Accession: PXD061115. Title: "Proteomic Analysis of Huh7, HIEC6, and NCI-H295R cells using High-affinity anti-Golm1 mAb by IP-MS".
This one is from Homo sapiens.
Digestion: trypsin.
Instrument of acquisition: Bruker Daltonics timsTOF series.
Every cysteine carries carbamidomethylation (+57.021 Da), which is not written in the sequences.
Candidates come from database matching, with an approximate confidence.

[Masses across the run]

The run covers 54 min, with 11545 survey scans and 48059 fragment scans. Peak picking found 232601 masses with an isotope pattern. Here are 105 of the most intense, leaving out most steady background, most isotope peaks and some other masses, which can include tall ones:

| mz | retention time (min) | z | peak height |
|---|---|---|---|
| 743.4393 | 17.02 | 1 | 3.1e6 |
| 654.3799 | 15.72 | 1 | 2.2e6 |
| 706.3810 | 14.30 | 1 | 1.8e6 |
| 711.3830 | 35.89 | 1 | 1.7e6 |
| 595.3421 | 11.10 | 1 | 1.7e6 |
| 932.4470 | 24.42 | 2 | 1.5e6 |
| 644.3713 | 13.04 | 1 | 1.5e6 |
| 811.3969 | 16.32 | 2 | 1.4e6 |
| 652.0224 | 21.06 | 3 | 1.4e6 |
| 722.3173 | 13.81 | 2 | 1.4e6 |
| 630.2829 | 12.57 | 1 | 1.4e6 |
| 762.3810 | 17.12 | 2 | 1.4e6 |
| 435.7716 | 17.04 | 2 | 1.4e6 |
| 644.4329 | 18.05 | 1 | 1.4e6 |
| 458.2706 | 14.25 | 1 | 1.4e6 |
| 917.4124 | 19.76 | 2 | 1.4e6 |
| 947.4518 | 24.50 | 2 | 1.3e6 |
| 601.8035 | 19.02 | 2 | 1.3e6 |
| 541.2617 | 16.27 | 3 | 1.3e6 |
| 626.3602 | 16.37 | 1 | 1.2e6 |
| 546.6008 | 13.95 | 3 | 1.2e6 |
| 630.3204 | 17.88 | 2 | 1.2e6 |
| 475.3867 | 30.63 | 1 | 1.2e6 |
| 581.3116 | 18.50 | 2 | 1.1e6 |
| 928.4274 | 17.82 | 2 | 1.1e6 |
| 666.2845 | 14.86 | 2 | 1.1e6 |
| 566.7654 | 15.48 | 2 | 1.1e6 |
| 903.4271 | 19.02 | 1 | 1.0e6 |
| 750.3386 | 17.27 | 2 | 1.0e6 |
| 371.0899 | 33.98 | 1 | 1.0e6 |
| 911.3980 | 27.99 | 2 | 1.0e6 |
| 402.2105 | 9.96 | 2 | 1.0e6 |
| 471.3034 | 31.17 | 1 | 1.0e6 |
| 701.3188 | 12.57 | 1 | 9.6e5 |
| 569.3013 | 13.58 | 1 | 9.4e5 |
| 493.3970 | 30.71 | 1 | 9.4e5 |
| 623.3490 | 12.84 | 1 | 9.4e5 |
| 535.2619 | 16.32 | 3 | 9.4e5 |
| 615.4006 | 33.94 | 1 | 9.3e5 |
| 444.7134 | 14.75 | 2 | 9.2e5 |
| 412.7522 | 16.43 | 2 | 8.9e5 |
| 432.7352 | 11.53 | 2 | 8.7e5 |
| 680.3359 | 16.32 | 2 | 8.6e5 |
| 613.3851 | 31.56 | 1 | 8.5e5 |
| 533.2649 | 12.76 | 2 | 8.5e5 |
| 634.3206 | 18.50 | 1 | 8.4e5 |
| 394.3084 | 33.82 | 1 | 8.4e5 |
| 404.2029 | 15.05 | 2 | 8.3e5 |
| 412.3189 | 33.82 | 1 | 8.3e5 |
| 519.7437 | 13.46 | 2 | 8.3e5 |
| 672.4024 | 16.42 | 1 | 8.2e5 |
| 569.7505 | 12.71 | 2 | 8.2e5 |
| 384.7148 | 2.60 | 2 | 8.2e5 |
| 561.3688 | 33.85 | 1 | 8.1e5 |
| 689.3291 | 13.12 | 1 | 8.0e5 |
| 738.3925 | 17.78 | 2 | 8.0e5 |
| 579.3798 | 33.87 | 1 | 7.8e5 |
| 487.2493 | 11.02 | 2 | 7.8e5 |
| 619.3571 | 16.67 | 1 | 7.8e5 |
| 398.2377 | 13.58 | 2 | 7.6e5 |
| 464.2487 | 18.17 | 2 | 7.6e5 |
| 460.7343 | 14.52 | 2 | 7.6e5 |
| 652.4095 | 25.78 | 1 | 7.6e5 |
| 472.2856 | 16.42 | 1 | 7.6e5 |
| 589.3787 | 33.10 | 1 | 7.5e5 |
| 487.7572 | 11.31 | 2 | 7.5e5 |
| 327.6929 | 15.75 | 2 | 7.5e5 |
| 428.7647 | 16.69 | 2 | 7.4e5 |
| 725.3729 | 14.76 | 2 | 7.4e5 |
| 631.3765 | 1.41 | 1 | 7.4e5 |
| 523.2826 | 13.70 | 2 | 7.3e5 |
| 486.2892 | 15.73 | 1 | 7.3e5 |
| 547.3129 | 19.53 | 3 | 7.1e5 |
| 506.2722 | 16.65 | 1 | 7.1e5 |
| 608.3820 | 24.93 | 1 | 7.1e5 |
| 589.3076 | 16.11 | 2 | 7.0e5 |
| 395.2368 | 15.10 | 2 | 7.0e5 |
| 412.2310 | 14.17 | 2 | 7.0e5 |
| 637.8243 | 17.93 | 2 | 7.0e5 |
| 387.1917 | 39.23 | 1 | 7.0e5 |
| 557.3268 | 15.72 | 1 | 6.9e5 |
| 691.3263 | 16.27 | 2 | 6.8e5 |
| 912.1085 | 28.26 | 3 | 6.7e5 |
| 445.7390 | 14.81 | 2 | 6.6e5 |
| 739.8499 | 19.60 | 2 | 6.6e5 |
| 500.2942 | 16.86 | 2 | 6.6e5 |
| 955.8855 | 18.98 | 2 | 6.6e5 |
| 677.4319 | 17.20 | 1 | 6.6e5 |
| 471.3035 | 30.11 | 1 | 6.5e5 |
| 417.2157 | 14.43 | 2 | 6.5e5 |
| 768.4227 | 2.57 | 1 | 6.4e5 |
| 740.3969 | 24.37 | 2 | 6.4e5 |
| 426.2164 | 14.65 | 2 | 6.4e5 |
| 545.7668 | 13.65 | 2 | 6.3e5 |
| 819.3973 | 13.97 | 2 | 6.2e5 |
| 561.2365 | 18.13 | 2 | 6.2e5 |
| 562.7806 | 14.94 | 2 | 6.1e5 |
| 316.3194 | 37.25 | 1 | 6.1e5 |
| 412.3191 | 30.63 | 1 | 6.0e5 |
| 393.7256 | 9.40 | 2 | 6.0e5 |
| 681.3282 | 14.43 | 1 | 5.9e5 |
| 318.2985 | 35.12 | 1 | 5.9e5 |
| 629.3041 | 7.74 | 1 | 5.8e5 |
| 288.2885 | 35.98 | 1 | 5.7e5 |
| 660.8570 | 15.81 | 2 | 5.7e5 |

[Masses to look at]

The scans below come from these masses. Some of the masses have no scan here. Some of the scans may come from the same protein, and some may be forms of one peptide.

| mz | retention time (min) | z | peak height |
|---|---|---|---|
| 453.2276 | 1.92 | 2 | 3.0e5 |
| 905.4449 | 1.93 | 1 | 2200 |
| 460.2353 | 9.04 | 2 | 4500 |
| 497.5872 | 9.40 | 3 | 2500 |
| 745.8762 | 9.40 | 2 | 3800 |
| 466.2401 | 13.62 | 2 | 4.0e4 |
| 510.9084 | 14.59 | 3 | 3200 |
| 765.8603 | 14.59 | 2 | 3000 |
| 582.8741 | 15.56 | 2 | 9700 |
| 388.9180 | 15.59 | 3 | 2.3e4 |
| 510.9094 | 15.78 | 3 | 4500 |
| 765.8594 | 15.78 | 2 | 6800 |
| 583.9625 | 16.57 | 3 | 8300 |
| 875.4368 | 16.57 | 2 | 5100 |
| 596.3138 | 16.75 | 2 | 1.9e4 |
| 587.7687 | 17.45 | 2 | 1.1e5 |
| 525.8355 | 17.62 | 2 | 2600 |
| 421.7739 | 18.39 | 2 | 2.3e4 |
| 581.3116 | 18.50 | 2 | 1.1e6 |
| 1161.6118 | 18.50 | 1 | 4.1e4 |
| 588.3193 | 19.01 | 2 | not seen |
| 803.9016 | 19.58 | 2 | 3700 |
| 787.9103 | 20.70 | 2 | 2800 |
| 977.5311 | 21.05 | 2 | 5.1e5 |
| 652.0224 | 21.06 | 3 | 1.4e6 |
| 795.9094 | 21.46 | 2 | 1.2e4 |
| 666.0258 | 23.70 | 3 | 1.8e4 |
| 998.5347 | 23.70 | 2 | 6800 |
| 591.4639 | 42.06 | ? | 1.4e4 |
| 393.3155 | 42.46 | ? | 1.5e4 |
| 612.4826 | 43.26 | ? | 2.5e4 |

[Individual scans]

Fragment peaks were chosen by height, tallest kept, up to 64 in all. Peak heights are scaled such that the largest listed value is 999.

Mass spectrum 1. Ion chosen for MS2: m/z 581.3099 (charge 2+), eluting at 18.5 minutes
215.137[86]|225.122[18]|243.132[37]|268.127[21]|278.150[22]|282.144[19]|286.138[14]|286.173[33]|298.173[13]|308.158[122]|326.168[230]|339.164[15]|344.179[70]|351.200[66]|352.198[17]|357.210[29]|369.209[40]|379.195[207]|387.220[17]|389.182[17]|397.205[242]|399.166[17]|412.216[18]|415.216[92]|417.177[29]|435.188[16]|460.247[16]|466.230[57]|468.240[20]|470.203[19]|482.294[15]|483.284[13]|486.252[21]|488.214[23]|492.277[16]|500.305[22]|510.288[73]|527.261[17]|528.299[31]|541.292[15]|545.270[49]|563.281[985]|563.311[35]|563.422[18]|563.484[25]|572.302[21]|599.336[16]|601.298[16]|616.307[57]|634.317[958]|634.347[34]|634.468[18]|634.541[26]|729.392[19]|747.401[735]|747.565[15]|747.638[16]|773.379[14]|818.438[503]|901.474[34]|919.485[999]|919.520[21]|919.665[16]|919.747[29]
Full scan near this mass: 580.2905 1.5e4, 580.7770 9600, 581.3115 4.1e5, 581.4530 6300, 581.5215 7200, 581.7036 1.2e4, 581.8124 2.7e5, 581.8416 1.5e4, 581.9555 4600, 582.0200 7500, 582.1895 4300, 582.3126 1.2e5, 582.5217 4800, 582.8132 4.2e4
Peptide: EITALAPSTMK, probability 99%
Matched peaks:
215.137	a2
225.122	b2-H2O
243.132	b2
268.127	internal PST-H2O
278.150	y2
282.144	y5 2+
286.138	internal PST
286.173	internal ITA
326.168	b3-H2O
344.179	b3
357.210	internal TALA
369.209	internal LAPS
379.195	y3
387.220	a4
397.205	b4-H2O
415.216	b4
417.177	internal PSTM
460.247	y9 2+
466.230	y4
500.305	a5
510.288	b5-H2O
528.299	b5
545.270	y5-H2O
563.281	y5
572.302	precursor-H2O 2+
599.336	b6
616.307	y6-H2O
634.317	y6
729.392	y7-H2O
747.401	y7
818.438	y8
901.474	y9-H2O
919.485	y9

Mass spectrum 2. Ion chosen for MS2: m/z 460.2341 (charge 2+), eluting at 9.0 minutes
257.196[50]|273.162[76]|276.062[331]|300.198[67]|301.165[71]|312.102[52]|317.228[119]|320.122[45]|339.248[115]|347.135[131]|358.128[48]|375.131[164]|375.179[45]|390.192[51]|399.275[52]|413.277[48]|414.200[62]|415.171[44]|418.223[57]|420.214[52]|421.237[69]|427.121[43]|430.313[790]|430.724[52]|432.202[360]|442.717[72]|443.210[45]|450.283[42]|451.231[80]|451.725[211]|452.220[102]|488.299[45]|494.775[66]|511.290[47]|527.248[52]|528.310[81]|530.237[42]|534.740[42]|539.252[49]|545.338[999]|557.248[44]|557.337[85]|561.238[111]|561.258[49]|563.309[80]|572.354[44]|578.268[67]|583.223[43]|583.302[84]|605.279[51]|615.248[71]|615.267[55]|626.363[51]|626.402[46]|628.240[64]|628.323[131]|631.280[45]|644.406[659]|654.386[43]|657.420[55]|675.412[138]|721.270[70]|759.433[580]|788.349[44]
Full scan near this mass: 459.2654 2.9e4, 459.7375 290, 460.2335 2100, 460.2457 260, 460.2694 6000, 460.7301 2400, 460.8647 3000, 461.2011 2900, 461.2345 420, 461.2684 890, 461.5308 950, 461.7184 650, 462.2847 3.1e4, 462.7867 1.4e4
Peptide: CDVDIR(+14.02)K, probability 90%
Matched peaks:
276.062	b2
300.198	y2-NH3
317.228	y2
347.135	a3
375.131	b3
430.313	y3
443.210	internal DVDI
451.231	precursor-H2O 2+
451.725	precursor-NH3 2+
528.310	y4-NH3
545.338	y4
626.402	y5-H2O
644.406	y5
759.433	y6

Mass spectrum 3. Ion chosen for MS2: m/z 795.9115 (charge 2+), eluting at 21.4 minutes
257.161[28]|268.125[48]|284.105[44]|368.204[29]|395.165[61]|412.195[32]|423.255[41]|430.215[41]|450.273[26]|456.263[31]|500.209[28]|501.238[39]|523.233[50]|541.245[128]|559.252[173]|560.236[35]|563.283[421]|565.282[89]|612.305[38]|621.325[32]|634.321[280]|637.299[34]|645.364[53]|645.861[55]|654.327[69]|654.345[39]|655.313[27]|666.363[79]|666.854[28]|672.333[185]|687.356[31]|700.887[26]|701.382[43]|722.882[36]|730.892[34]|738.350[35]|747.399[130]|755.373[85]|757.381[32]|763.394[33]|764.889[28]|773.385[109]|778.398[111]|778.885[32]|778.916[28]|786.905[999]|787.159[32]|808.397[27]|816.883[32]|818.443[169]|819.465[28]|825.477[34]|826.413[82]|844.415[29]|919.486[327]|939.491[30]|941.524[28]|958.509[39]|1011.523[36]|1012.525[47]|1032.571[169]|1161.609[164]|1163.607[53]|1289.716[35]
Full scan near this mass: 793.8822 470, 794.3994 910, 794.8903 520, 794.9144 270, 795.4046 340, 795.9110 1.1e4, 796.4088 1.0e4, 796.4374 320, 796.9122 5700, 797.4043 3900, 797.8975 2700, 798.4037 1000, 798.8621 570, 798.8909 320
Relative to scan 1, this peptide measures about 429.20 Da heavier. Shared peaks include scan 1's y5, y6, y7, y8 and y9. Shifted by that mass: scan 1's b2 to 672.333 (b5 here), b3 to 773.385 (b6 here), b4 to 844.415 (b7 here).
Peptide: (+26.02)-M(+15.99)QKEITALAPSTMK, probability 80%
Matched peaks:
257.161	internal QK
284.105	b2-H2O
412.195	b3-H2O
430.215	b3
541.245	b4-H2O
559.252	b4
563.283	y5
634.321	y6
645.364	y12 2+
645.861	y12 2+ isotope
654.327	b5-H2O
655.313	b5-NH3
672.333	b5
700.887	y13-NH3 2+
747.399	y7
755.373	b6-H2O
773.385	b6
786.905	precursor-H2O 2+
818.443	y8
826.413	b7-H2O
844.415	b7
919.486	y9
939.491	b8-H2O
1011.523	b9-NH3
1032.571	y10
1161.609	y11
1289.716	y12

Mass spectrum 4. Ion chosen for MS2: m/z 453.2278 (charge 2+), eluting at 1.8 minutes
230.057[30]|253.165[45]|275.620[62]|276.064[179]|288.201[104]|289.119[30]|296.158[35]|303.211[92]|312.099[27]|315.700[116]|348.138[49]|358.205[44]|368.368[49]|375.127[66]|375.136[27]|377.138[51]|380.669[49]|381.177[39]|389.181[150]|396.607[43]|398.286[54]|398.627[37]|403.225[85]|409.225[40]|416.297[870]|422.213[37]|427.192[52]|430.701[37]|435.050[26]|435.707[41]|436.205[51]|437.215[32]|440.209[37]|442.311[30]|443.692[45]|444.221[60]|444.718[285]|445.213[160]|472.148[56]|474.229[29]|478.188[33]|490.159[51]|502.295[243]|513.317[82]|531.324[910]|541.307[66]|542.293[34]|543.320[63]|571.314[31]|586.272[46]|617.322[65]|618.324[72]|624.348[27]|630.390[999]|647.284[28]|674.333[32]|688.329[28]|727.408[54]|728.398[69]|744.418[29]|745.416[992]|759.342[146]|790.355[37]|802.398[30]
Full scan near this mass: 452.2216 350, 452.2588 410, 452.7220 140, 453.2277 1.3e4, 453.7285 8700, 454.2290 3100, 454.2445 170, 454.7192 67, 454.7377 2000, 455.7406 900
Compared with scan 2, this peptide measures about 14.01 Da lighter. Shared peaks include that scan's b2 and b3. Shifted by that mass: that scan's y2 to 303.211, y3 to 416.297, y4 to 531.324, y5 to 630.390, y6 to 745.416.
Peptide: CDVDIRK, probability 99%
Matched peaks:
276.064	b2
303.211	y2
315.700	y5 2+
375.136	b3
398.286	y3-H2O
416.297	y3
444.221	precursor-H2O 2+
444.718	precursor-NH3 2+
472.148	b4-H2O
490.159	b4
513.317	y4-H2O
531.324	y4
630.390	y5
727.408	y6-H2O
728.398	y6-NH3
745.416	y6
759.342	b6

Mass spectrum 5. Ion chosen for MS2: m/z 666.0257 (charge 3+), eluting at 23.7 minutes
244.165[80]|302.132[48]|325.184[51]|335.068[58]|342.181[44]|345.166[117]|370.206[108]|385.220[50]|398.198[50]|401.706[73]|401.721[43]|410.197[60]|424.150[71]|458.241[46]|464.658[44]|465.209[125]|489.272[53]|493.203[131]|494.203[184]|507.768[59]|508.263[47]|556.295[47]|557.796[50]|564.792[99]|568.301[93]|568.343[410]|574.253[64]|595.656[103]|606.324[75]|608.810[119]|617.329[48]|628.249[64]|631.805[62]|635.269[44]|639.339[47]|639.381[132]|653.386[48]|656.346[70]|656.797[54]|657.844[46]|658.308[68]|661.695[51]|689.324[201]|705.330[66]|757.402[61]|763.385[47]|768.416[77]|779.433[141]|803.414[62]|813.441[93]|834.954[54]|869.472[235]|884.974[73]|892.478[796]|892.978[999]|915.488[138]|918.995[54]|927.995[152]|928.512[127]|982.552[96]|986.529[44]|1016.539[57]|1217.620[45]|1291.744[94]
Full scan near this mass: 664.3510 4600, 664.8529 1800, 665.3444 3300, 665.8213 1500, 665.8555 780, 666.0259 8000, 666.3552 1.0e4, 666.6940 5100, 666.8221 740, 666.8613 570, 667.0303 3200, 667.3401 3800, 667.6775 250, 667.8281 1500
Peptide: (+42.01)-VAPEEHPVLLTEAPLNPK, probability 85%
Matched peaks:
244.165	y2
302.132	internal TEA
325.184	internal PLN
493.203	internal PEEH
507.768	b9 2+
568.343	y5
639.381	y6
653.386	internal PVLLTE
689.324	internal PEEHPV
705.330	b6
763.385	b14 2+
768.416	y7
779.433	y14 2+
834.954	y15-H2O 2+
869.472	y8
892.478	y16 2+
892.978	y16 2+ isotope
918.995	y17-H2O 2+
927.995	y17 2+
982.552	y9
1291.744	y12

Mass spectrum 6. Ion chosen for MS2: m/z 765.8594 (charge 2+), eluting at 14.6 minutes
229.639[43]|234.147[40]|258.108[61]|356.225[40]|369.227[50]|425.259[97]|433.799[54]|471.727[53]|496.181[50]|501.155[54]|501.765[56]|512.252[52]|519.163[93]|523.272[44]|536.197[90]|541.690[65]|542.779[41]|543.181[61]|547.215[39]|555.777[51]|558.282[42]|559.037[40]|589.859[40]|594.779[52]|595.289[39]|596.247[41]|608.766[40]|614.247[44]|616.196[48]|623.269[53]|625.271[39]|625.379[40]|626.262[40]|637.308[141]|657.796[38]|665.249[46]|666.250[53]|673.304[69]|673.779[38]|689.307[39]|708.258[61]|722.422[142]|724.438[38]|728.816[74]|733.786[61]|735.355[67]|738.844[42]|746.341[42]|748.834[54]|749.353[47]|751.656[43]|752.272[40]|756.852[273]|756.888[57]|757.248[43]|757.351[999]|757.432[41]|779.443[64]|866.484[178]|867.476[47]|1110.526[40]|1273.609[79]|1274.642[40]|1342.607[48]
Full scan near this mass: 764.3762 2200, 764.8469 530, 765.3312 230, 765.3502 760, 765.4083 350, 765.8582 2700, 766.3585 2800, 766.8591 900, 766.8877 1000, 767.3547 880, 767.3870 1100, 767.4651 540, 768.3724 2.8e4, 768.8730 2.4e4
Peptide: QEYDESGPSIVHR(+14.02), probability 85%
Matched peaks:
258.108	b2
425.259	y3
519.163	b4-NH3
536.197	b4
555.777	y10 2+
625.379	y5
637.308	y11 2+
665.249	b5
722.422	y6
752.272	b6
756.852	precursor-H2O 2+
757.351	precursor-NH3 2+
779.443	y7
866.484	y8
1273.609	y11
1342.607	b12

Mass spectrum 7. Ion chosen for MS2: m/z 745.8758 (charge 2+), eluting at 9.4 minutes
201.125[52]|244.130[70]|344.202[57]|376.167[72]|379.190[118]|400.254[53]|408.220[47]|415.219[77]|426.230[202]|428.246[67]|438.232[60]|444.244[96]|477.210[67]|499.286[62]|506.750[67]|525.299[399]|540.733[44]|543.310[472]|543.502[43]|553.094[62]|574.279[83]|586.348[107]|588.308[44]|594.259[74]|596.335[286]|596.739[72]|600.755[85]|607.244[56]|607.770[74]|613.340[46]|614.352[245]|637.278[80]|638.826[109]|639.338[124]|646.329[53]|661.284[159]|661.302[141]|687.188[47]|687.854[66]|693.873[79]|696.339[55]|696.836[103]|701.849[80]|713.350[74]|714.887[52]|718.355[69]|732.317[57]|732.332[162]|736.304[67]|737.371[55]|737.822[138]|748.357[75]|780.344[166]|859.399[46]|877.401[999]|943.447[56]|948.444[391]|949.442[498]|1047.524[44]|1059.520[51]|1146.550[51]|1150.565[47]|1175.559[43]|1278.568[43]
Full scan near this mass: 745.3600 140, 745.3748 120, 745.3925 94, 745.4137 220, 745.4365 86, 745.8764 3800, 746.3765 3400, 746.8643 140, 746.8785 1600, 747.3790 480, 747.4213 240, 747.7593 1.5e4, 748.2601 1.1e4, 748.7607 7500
Peptide: VDKTVAPSTCSKPT, probability 99%
Matched peaks:
201.125	internal TV
244.130	internal DK
376.167	internal CSK
400.254	internal KTVA
415.219	y4-NH3
426.230	b4-H2O
444.244	b4
477.210	internal TCSK
525.299	b5-H2O
543.310	b5
596.335	b6-H2O
614.352	b6
638.826	y12 2+
696.339	y13 2+
737.371	precursor-NH3 2+
780.344	y7
859.399	y8-H2O
877.401	y8
948.444	y9
1047.524	y10
1059.520	b10
1146.550	b11

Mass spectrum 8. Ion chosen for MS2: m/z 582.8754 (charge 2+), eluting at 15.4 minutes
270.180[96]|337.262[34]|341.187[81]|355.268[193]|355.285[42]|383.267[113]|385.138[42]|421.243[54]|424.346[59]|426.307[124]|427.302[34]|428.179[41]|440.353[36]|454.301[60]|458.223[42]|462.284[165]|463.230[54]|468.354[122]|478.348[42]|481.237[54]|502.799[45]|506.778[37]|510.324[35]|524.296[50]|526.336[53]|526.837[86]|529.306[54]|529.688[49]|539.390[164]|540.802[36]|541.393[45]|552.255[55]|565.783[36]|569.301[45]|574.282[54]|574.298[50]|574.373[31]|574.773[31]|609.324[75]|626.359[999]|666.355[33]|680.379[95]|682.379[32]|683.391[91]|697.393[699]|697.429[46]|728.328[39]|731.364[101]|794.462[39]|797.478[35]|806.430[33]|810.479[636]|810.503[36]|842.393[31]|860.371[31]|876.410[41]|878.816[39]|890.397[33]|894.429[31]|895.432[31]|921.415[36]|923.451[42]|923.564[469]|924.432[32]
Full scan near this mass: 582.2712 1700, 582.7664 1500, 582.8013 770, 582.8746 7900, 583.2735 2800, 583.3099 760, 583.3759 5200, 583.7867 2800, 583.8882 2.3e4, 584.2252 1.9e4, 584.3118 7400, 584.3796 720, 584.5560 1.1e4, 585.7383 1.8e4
Peptide: IKIIAPPERK, probability 99%
Matched peaks:
337.262	b3-H2O
355.268	b3
426.307	internal KIIA
462.284	y8 2+
468.354	b4
526.336	y9 2+
529.306	y4
539.390	b5
609.324	y5-NH3
626.359	y5
697.393	y6
810.479	y7
923.564	y8

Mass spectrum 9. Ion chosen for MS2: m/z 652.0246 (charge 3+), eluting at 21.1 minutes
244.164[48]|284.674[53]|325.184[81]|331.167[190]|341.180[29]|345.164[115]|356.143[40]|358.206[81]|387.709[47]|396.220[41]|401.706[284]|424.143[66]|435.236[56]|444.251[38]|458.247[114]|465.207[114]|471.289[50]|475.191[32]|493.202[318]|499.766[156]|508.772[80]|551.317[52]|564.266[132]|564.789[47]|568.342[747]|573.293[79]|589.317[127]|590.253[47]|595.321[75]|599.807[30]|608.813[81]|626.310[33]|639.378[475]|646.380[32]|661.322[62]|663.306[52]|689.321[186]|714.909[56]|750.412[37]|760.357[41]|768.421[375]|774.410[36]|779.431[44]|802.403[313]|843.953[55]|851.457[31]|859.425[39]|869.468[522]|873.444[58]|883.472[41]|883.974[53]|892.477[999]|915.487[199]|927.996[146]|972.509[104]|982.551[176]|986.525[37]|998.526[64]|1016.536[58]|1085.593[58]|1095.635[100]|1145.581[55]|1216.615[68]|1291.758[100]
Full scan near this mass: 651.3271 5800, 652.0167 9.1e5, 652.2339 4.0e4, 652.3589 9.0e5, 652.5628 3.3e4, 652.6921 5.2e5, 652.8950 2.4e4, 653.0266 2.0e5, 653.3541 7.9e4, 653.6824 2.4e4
Compared with scan 5, this peptide measures about 42.00 Da lighter. Shared peaks include that scan's y6, y7, y8, y9, y12, y14 2+, y16 2+ and y17 2+.
Peptide: VAPEEHPVLLTEAPLNPK, probability 99%
Matched peaks:
244.164	y2
284.674	y5 2+
325.184	internal PLN
341.180	y3-NH3
356.143	internal PEE
358.206	y3
396.220	internal APLN
435.236	y8 2+
471.289	y4
493.202	internal PEEH
551.317	y5-NH3
568.342	y5
590.253	internal PEEHP
595.321	y16 3+
639.378	y6
646.380	y12 2+
663.306	b6
689.321	internal PEEHPV
714.909	y13 2+
750.412	y7-H2O
760.357	b7
768.421	y7
779.431	y14 2+
843.953	y15 2+
851.457	y8-H2O
859.425	b8
869.468	y8
883.472	y16-H2O 2+
883.974	y16-H2O 2+ isotope
892.477	y16 2+
927.996	y17 2+
972.509	b9
982.551	y9
1085.593	b10
1095.635	y10
1291.758	y12

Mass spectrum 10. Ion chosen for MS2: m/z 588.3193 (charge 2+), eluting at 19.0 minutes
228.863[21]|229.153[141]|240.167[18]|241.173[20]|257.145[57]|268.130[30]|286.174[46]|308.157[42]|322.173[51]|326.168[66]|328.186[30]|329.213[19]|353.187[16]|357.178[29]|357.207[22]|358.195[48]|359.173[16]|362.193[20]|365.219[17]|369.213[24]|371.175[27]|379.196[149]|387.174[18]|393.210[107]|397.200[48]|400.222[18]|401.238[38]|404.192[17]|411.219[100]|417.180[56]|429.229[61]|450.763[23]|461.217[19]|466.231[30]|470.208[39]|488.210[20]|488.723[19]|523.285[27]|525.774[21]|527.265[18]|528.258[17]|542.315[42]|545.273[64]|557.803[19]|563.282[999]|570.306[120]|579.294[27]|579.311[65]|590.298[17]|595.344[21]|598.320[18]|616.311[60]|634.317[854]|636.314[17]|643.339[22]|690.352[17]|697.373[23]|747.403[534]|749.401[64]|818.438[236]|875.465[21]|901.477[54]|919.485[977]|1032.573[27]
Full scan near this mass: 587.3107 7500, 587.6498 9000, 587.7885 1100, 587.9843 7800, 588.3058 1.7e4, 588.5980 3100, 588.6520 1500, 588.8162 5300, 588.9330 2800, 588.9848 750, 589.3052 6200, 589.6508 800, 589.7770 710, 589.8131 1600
Compared with scan 1, this peptide measures about 14.02 Da heavier. Shared peaks include that scan's y3, y4, y5, y6, y7, y8 and y9. Shifted by that mass: that scan's b2 to 257.145, b3 to 358.195, b4 to 429.229, b5 to 542.315.
Peptide: E(+14.02)ITALAPSTMK, probability 90%
Matched peaks:
229.153	a2
257.145	b2
286.174	internal ITA
358.195	b3
369.213	internal LAPS
379.196	y3
401.238	a4
411.219	b4-H2O
417.180	internal PSTM
429.229	b4
466.231	y4
542.315	b5
545.273	y5-H2O
563.282	y5
579.311	precursor-H2O 2+
595.344	b6-H2O
616.311	y6-H2O
634.317	y6
747.403	y7
818.438	y8
901.477	y9-H2O
919.485	y9
1032.573	y10

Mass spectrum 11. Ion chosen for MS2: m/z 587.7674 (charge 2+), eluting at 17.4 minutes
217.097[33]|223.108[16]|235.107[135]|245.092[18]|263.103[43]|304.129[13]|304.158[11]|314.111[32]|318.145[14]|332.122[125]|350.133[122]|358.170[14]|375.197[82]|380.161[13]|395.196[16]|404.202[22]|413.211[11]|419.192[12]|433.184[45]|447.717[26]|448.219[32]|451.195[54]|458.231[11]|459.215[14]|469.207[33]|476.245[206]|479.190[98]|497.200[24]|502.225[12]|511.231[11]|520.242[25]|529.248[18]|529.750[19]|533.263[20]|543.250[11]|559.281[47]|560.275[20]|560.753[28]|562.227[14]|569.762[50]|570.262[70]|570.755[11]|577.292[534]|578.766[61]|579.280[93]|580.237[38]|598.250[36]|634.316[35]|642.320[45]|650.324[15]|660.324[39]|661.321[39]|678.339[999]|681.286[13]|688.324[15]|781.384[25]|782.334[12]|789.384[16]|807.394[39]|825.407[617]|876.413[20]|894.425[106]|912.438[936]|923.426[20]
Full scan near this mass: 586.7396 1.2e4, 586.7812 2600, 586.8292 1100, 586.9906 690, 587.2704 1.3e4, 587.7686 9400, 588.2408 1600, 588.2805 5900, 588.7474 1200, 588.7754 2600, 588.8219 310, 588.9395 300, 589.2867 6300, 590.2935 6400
Peptide: (+42.01)-GYSFTTTAER, probability 85%
Matched peaks:
235.107	a2
245.092	b2-H2O
263.103	b2
304.158	y2
332.122	b3-H2O
350.133	b3
358.170	y3-NH3
375.197	y3
404.202	y7-H2O 2+
413.211	y7 2+
447.717	y8-H2O 2+
458.231	y4-H2O
459.215	y4-NH3
469.207	a4
476.245	y4
479.190	b4-H2O
497.200	b4
529.248	y9-H2O 2+
529.750	y9-H2O 2+ isotope
559.281	y5-H2O
577.292	y5
578.766	precursor-H2O 2+
580.237	b5-H2O
598.250	b5
660.324	y6-H2O
678.339	y6
681.286	b6-H2O
782.334	b7-H2O
807.394	y7-H2O
825.407	y7
894.425	y8-H2O
912.438	y8

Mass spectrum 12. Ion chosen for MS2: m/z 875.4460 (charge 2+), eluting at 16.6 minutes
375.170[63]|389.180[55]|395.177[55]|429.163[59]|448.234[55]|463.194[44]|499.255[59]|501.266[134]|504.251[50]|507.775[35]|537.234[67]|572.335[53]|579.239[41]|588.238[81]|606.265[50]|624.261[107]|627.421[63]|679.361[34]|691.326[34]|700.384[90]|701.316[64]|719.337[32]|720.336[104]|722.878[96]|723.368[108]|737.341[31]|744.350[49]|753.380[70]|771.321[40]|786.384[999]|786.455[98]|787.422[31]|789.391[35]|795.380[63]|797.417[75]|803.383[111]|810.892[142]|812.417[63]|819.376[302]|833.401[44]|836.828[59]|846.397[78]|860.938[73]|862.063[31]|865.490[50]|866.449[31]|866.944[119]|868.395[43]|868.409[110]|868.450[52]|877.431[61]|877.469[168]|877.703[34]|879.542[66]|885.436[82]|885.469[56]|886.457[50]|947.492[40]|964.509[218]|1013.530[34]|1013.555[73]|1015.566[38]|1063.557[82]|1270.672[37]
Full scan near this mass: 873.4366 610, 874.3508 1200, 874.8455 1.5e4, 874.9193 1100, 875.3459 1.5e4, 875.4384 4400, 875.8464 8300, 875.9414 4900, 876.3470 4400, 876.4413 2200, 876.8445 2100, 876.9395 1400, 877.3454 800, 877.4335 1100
Peptide: ASFSSGSLKVPGGAGGGSAR, probability 90%
Matched peaks:
375.170	b4-H2O
504.251	y6
537.234	b6
624.261	b7
679.361	y16 2+
719.337	b8-H2O
722.878	y17 2+
737.341	b8
744.350	b18-NH3 2+
786.384	y10
866.449	precursor-H2O 2+
947.492	b10-NH3
964.509	b10
1013.555	y12
1270.672	y15

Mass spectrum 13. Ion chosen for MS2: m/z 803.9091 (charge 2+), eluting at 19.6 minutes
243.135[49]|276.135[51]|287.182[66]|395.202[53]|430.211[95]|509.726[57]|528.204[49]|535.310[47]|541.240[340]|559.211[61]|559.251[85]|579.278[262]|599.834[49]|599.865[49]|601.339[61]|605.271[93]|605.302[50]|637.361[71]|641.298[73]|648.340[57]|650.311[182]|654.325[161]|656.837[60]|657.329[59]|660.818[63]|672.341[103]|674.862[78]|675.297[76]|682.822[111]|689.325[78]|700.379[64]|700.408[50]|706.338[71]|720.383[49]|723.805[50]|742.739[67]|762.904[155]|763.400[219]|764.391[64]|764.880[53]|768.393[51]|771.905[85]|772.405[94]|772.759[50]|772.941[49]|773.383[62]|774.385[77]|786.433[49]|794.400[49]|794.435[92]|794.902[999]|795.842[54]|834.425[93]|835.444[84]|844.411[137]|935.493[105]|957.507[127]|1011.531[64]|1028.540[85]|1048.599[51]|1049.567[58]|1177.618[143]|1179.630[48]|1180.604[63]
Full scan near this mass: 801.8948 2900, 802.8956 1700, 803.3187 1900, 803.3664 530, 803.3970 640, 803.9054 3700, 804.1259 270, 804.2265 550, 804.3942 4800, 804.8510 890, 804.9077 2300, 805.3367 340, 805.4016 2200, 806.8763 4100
Peptide: (+42.01)-MQKEITALAPSTM(+15.99)K, probability 85%
Matched peaks:
243.135	internal EI
276.135	y2-H2O
395.202	y3
430.211	b3
541.240	b4-H2O
559.251	b4
579.278	y5
648.340	b12-H2O 2+
650.311	y6
654.325	b5-H2O
657.329	b12 2+
672.341	b5
763.400	y7
771.905	precursor-CH4SO 2+
772.405	precursor-CH4SO 2+ isotope
773.383	b6
794.902	precursor-H2O 2+
834.425	y8
844.411	b7
935.493	y9
957.507	b8
1011.531	b9-NH3
1028.540	b9
1177.618	y11

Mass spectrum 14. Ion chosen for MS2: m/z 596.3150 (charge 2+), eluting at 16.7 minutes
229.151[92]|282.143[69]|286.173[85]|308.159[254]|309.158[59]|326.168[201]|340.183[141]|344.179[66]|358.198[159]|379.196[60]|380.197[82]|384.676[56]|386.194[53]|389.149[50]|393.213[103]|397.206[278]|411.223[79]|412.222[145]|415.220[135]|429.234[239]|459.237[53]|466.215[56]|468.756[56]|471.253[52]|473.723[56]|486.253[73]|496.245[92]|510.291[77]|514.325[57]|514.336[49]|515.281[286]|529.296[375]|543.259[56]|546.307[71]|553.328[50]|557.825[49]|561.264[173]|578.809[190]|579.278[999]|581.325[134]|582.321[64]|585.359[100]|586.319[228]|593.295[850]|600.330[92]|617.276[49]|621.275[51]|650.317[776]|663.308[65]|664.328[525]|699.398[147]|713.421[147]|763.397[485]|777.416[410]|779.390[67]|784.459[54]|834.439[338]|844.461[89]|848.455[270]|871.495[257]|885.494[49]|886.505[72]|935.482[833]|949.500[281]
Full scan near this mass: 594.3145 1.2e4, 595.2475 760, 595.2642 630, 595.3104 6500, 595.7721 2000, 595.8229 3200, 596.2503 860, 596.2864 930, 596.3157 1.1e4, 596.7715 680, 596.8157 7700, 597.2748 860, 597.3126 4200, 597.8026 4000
Peptide: none found

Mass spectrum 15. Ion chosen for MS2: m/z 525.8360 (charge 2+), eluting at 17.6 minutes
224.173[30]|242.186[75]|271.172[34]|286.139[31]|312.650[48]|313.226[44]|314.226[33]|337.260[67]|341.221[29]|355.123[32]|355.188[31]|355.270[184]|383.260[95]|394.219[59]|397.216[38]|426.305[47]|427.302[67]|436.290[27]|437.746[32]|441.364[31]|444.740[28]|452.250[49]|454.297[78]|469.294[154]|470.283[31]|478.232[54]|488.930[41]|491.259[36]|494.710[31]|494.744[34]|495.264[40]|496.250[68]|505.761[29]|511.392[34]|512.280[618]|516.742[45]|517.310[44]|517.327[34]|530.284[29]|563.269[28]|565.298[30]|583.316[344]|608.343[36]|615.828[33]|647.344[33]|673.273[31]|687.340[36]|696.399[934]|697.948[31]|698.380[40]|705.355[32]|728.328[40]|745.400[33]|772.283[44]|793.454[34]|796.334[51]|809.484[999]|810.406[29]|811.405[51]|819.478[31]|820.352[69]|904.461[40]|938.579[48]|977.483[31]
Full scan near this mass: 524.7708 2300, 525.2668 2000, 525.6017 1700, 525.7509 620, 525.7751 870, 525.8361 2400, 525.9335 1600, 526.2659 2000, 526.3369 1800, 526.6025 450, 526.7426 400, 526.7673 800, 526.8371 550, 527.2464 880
Relative to scan 8, this peptide measures about 114.08 Da lighter. The peaks in common include that scan's b3. Shifted by that mass, divided by the ion's charge: scan 8's y5 to 512.280 (y4 here), y6 to 583.316 (y5 here), y7 to 696.399 (y6 here), y8 to 809.484 (y7 here), y9 2+ to 469.294 (y8 2+ here).
Peptide: IKIIAPPE(+14.02)R, probability 80%; IKIIAPPER(+14.02), probability 5%
These differ only in where the modification sits.
Matched peaks, assuming the first:
224.173	b2-H2O
242.186	b2
337.260	b3-H2O
355.270	b3
397.216	y3-H2O
426.305	internal KIIA
469.294	y8 2+
512.280	y4
517.327	precursor-NH3 2+
583.316	y5
696.399	y6
809.484	y7

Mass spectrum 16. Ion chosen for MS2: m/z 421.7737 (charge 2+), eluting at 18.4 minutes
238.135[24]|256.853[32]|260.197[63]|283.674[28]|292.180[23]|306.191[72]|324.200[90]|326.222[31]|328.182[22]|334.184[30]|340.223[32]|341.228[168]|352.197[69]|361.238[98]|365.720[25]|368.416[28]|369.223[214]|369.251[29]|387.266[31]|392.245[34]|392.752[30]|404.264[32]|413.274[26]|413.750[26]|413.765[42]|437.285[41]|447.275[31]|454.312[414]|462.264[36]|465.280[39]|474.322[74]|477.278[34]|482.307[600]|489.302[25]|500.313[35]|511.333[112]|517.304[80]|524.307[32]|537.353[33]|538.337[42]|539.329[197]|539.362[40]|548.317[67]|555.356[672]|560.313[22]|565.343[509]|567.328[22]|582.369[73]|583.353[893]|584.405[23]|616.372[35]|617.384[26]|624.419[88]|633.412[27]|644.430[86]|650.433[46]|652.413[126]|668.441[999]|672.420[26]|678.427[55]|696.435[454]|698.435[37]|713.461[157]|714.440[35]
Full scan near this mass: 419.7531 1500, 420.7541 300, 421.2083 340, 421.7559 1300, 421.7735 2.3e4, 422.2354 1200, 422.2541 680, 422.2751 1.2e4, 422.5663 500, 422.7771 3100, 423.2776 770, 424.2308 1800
Peptide: (+42.01)-RGILTLK, probability 85%
Matched peaks:
260.197	y2
292.180	b5 2+
341.228	a3
352.197	b3-NH3
361.238	y3
369.223	b3
454.312	a4
465.280	b4-NH3
474.322	y4
482.307	b4
555.356	a5
565.343	b5-H2O
583.353	b5
644.430	y6
668.441	a6
678.427	b6-H2O
696.435	b6

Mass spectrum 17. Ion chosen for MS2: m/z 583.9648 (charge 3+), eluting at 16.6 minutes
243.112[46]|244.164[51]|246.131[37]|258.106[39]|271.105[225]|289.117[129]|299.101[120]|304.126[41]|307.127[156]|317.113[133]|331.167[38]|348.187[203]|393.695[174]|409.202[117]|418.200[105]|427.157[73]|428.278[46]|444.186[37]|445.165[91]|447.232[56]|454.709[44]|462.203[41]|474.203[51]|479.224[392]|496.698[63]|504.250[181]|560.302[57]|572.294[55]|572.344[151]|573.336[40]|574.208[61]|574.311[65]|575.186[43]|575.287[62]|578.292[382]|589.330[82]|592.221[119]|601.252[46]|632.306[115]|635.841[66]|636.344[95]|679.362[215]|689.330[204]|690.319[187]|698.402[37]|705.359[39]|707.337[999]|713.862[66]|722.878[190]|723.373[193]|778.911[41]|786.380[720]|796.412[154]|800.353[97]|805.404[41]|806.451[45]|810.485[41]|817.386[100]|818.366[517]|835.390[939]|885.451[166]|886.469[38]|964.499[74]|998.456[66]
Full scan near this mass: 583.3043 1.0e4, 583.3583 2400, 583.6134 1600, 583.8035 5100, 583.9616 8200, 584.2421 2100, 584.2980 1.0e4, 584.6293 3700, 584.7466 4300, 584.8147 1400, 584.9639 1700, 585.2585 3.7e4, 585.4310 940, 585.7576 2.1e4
Same neutral mass as scan 12, at another charge and at about the same time. The peaks in common include that scan's b10, y6, y10, y16 2+ and y17 2+.
Peptide: ASFSSGSLKVPGGAGGGSAR, probability 99%
Matched peaks:
393.695	y10 2+
447.232	y5
462.203	b5-H2O
504.250	y6
575.287	y7
578.292	precursor-NH3 3+
632.306	y8
635.841	y15 2+
636.344	y15 2+ isotope
679.362	y16 2+
689.330	y9
713.862	y17-H2O 2+
722.878	y17 2+
786.380	y10
796.412	y18 2+
885.451	y11
964.499	b10

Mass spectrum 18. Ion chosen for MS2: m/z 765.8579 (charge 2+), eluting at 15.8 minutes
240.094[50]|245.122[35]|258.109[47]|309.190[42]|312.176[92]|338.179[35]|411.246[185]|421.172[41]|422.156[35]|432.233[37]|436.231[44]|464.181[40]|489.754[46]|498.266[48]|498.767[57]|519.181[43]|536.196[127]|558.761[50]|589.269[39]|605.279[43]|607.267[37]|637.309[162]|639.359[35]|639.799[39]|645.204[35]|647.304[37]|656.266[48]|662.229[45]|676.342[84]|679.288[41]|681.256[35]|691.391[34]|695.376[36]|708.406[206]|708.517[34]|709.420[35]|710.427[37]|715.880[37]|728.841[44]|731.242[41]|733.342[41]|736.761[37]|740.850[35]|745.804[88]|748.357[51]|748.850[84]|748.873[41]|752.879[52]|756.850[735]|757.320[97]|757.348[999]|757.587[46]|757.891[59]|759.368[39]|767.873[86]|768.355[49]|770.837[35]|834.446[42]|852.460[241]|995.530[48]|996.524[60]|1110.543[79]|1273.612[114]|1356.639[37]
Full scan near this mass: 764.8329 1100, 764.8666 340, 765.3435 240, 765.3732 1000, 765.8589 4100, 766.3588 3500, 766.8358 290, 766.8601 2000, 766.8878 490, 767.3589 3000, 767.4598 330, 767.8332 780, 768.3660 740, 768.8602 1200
Same precursor as scan 6. A modification may sit on another residue here, which would move the fragments between the two sites. The peaks in common include scan 6's b2, b4, y11 and y11 2+.
Peptide: QEYDE(+14.02)SGPSIVHR, probability 90%
Matched peaks:
240.094	b2-H2O
258.109	b2
312.176	y2
411.246	y3
421.172	b3
422.156	internal YDE(+14.02)
489.754	y9-NH3 2+
498.266	y9 2+
498.767	y9 2+ isotope
519.181	b4-NH3
536.196	b4
637.309	y11 2+
662.229	b5-NH3
691.391	y6-NH3
708.406	y6
756.850	precursor-H2O 2+
757.348	precursor-NH3 2+
834.446	y8-H2O
852.460	y8
995.530	y9
1110.543	y10
1273.612	y11

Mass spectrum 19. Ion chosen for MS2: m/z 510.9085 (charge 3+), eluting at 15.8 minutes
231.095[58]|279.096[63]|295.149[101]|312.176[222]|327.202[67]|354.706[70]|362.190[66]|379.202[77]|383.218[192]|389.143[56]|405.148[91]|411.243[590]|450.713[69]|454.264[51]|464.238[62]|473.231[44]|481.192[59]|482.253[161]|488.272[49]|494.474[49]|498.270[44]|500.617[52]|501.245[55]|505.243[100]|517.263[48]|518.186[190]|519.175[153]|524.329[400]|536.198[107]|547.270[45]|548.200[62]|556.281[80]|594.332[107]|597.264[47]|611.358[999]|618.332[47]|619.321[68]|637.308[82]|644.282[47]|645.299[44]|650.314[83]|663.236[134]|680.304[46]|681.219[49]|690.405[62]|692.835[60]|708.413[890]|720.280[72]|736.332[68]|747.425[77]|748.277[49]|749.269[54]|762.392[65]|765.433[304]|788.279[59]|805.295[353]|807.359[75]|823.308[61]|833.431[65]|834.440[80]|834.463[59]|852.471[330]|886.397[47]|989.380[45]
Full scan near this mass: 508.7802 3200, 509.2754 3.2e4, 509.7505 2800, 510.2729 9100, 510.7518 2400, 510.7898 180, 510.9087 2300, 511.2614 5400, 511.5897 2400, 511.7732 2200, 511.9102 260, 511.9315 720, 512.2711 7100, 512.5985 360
Same neutral mass as scan 18, at another charge and at about the same time. The peaks in common include scan 18's b4, y2, y3, y6, y8, y9 2+ and y11 2+.
Peptide: QEYDE(+14.02)SGPSIVHR, probability 90%
Matched peaks:
231.095	internal E(+14.02)S
279.096	internal YD
295.149	y2-NH3
312.176	y2
354.706	y6 2+
383.218	y7 2+
411.243	y3
498.270	y9 2+
518.186	b4-H2O
519.175	b4-NH3
524.329	y4
536.198	b4
547.270	y10-NH3 2+
594.332	y5-NH3
611.358	y5
637.308	y11 2+
690.405	y6-H2O
692.835	y12-H2O 2+
708.413	y6
747.425	y7-H2O
748.277	b6-H2O
749.269	b6-NH3
765.433	y7
805.295	b7-H2O
823.308	b7
834.463	y8-H2O
852.471	y8
989.380	b9-H2O

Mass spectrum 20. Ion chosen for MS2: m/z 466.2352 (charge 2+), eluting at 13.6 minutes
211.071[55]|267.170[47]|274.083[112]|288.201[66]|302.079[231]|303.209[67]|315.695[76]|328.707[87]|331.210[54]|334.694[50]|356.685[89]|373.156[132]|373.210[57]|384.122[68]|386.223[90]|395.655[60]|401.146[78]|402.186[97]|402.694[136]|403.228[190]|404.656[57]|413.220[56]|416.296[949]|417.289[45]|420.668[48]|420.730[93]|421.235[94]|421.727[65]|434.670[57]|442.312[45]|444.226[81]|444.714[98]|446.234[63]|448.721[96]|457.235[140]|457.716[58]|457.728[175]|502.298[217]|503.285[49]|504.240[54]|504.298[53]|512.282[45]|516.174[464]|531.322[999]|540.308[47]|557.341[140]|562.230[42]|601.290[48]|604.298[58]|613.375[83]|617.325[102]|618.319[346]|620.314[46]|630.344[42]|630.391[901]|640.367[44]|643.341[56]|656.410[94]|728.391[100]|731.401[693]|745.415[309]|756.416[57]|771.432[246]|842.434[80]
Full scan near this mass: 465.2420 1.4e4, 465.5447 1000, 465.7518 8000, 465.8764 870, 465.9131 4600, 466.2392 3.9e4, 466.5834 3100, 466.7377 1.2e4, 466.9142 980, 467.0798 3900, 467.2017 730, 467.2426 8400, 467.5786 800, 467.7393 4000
Against scan 4, this peptide measures about 26.01 Da heavier. Shared peaks include that scan's y2, y3, y4, y5, y5 2+ and y6. Shifted by that mass: that scan's b2 to 302.079, b3 to 401.146, b4 to 516.174.
Peptide: (+26.02)-CDVDIRK, probability 90%
Matched peaks:
274.083	a2
302.079	b2
303.209	y2
315.695	y5 2+
373.156	a3
373.210	y6 2+
401.146	b3
416.296	y3
457.235	precursor-H2O 2+
457.728	precursor-NH3 2+
516.174	b4
531.322	y4
630.391	y5
728.391	y6-NH3
745.415	y6

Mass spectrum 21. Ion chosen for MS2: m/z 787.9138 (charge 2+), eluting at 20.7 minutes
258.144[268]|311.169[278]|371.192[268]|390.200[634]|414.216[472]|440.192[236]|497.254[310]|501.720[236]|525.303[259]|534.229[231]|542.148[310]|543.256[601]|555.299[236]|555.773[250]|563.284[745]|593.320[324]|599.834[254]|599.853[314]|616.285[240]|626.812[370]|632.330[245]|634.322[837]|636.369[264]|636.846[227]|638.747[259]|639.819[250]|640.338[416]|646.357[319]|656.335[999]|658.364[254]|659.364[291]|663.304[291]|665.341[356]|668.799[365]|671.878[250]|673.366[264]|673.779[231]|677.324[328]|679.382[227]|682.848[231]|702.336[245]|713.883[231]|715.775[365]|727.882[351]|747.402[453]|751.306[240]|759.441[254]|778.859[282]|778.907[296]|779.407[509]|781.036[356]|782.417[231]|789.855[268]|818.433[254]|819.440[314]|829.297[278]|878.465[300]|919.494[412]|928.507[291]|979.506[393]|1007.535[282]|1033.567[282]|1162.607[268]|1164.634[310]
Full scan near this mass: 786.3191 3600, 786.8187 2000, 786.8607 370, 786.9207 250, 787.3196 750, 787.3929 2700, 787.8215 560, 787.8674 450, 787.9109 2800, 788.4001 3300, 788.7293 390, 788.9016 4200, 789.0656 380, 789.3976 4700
Peptide: unknown

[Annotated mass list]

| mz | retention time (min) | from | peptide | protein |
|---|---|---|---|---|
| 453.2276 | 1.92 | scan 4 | CDVDIRK | ACTB (or a close relative) |
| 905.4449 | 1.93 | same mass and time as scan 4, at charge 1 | CDVDIRK | ACTB (or a close relative) |
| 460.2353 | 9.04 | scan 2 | CDVDIR(+14.02)K | ACTB (or a close relative) |
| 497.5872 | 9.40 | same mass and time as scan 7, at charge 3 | VDKTVAPSTCSKPT | - |
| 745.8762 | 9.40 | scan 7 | VDKTVAPSTCSKPT | - |
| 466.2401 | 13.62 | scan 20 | (+26.02)-CDVDIRK | ACTB (or a close relative) |
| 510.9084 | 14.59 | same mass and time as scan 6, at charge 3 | QEYDESGPSIVHR(+14.02) | ACTB (or a close relative) |
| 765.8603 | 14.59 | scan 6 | QEYDESGPSIVHR(+14.02) | ACTB (or a close relative) |
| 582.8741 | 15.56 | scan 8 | IKIIAPPERK | ACTB (or a close relative) |
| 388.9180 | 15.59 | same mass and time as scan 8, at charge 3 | IKIIAPPERK | ACTB (or a close relative) |
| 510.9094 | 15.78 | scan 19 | QEYDE(+14.02)SGPSIVHR | ACTB (or a close relative) |
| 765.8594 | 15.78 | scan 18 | QEYDE(+14.02)SGPSIVHR | ACTB (or a close relative) |
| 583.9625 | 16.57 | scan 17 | ASFSSGSLKVPGGAGGGSAR | - |
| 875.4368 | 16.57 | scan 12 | ASFSSGSLKVPGGAGGGSAR | - |
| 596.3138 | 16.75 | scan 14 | unknown | - |
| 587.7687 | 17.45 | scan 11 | (+42.01)-GYSFTTTAER | ACTB (or a close relative) |
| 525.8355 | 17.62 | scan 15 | IKIIAPPE(+14.02)R (site uncertain) | ACTB (or a close relative) |
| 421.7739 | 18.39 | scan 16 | (+42.01)-RGILTLK | ACTB (or a close relative) |
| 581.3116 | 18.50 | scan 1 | EITALAPSTMK | ACTB (or a close relative) |
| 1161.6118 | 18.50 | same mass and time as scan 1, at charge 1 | EITALAPSTMK | ACTB (or a close relative) |
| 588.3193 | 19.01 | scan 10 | E(+14.02)ITALAPSTMK | ACTB (or a close relative) |
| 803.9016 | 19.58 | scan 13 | (+42.01)-MQKEITALAPSTM(+15.99)K | ACTB (or a close relative) |
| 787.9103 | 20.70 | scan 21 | unknown | - |
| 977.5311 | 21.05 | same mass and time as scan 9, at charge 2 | VAPEEHPVLLTEAPLNPK | ACTB (or a close relative) |
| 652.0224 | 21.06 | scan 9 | VAPEEHPVLLTEAPLNPK | ACTB (or a close relative) |
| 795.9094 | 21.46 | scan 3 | (+26.02)-M(+15.99)QKEITALAPSTMK (uncertain) | ACTB (or a close relative), if the peptide is right |
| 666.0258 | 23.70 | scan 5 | (+42.01)-VAPEEHPVLLTEAPLNPK | ACTB (or a close relative) |
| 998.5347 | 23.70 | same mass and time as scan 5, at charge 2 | (+42.01)-VAPEEHPVLLTEAPLNPK | ACTB (or a close relative) |
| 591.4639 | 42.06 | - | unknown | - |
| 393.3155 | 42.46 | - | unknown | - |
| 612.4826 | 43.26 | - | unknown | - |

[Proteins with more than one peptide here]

- Scans 1, 2, 4, 5, 6, 8, 9, 10, 11, 13, 15, 16, 18, 19 and 20: 9 peptides of Actin, cytoplasmic 1 (ACTB, P60709). These scans cover residues 62-68, 96-113, 197-206, 285-291, 313-336 and 360-372 of its 375 residues. Each could also come from a close relative. Scan 3 may belong here too.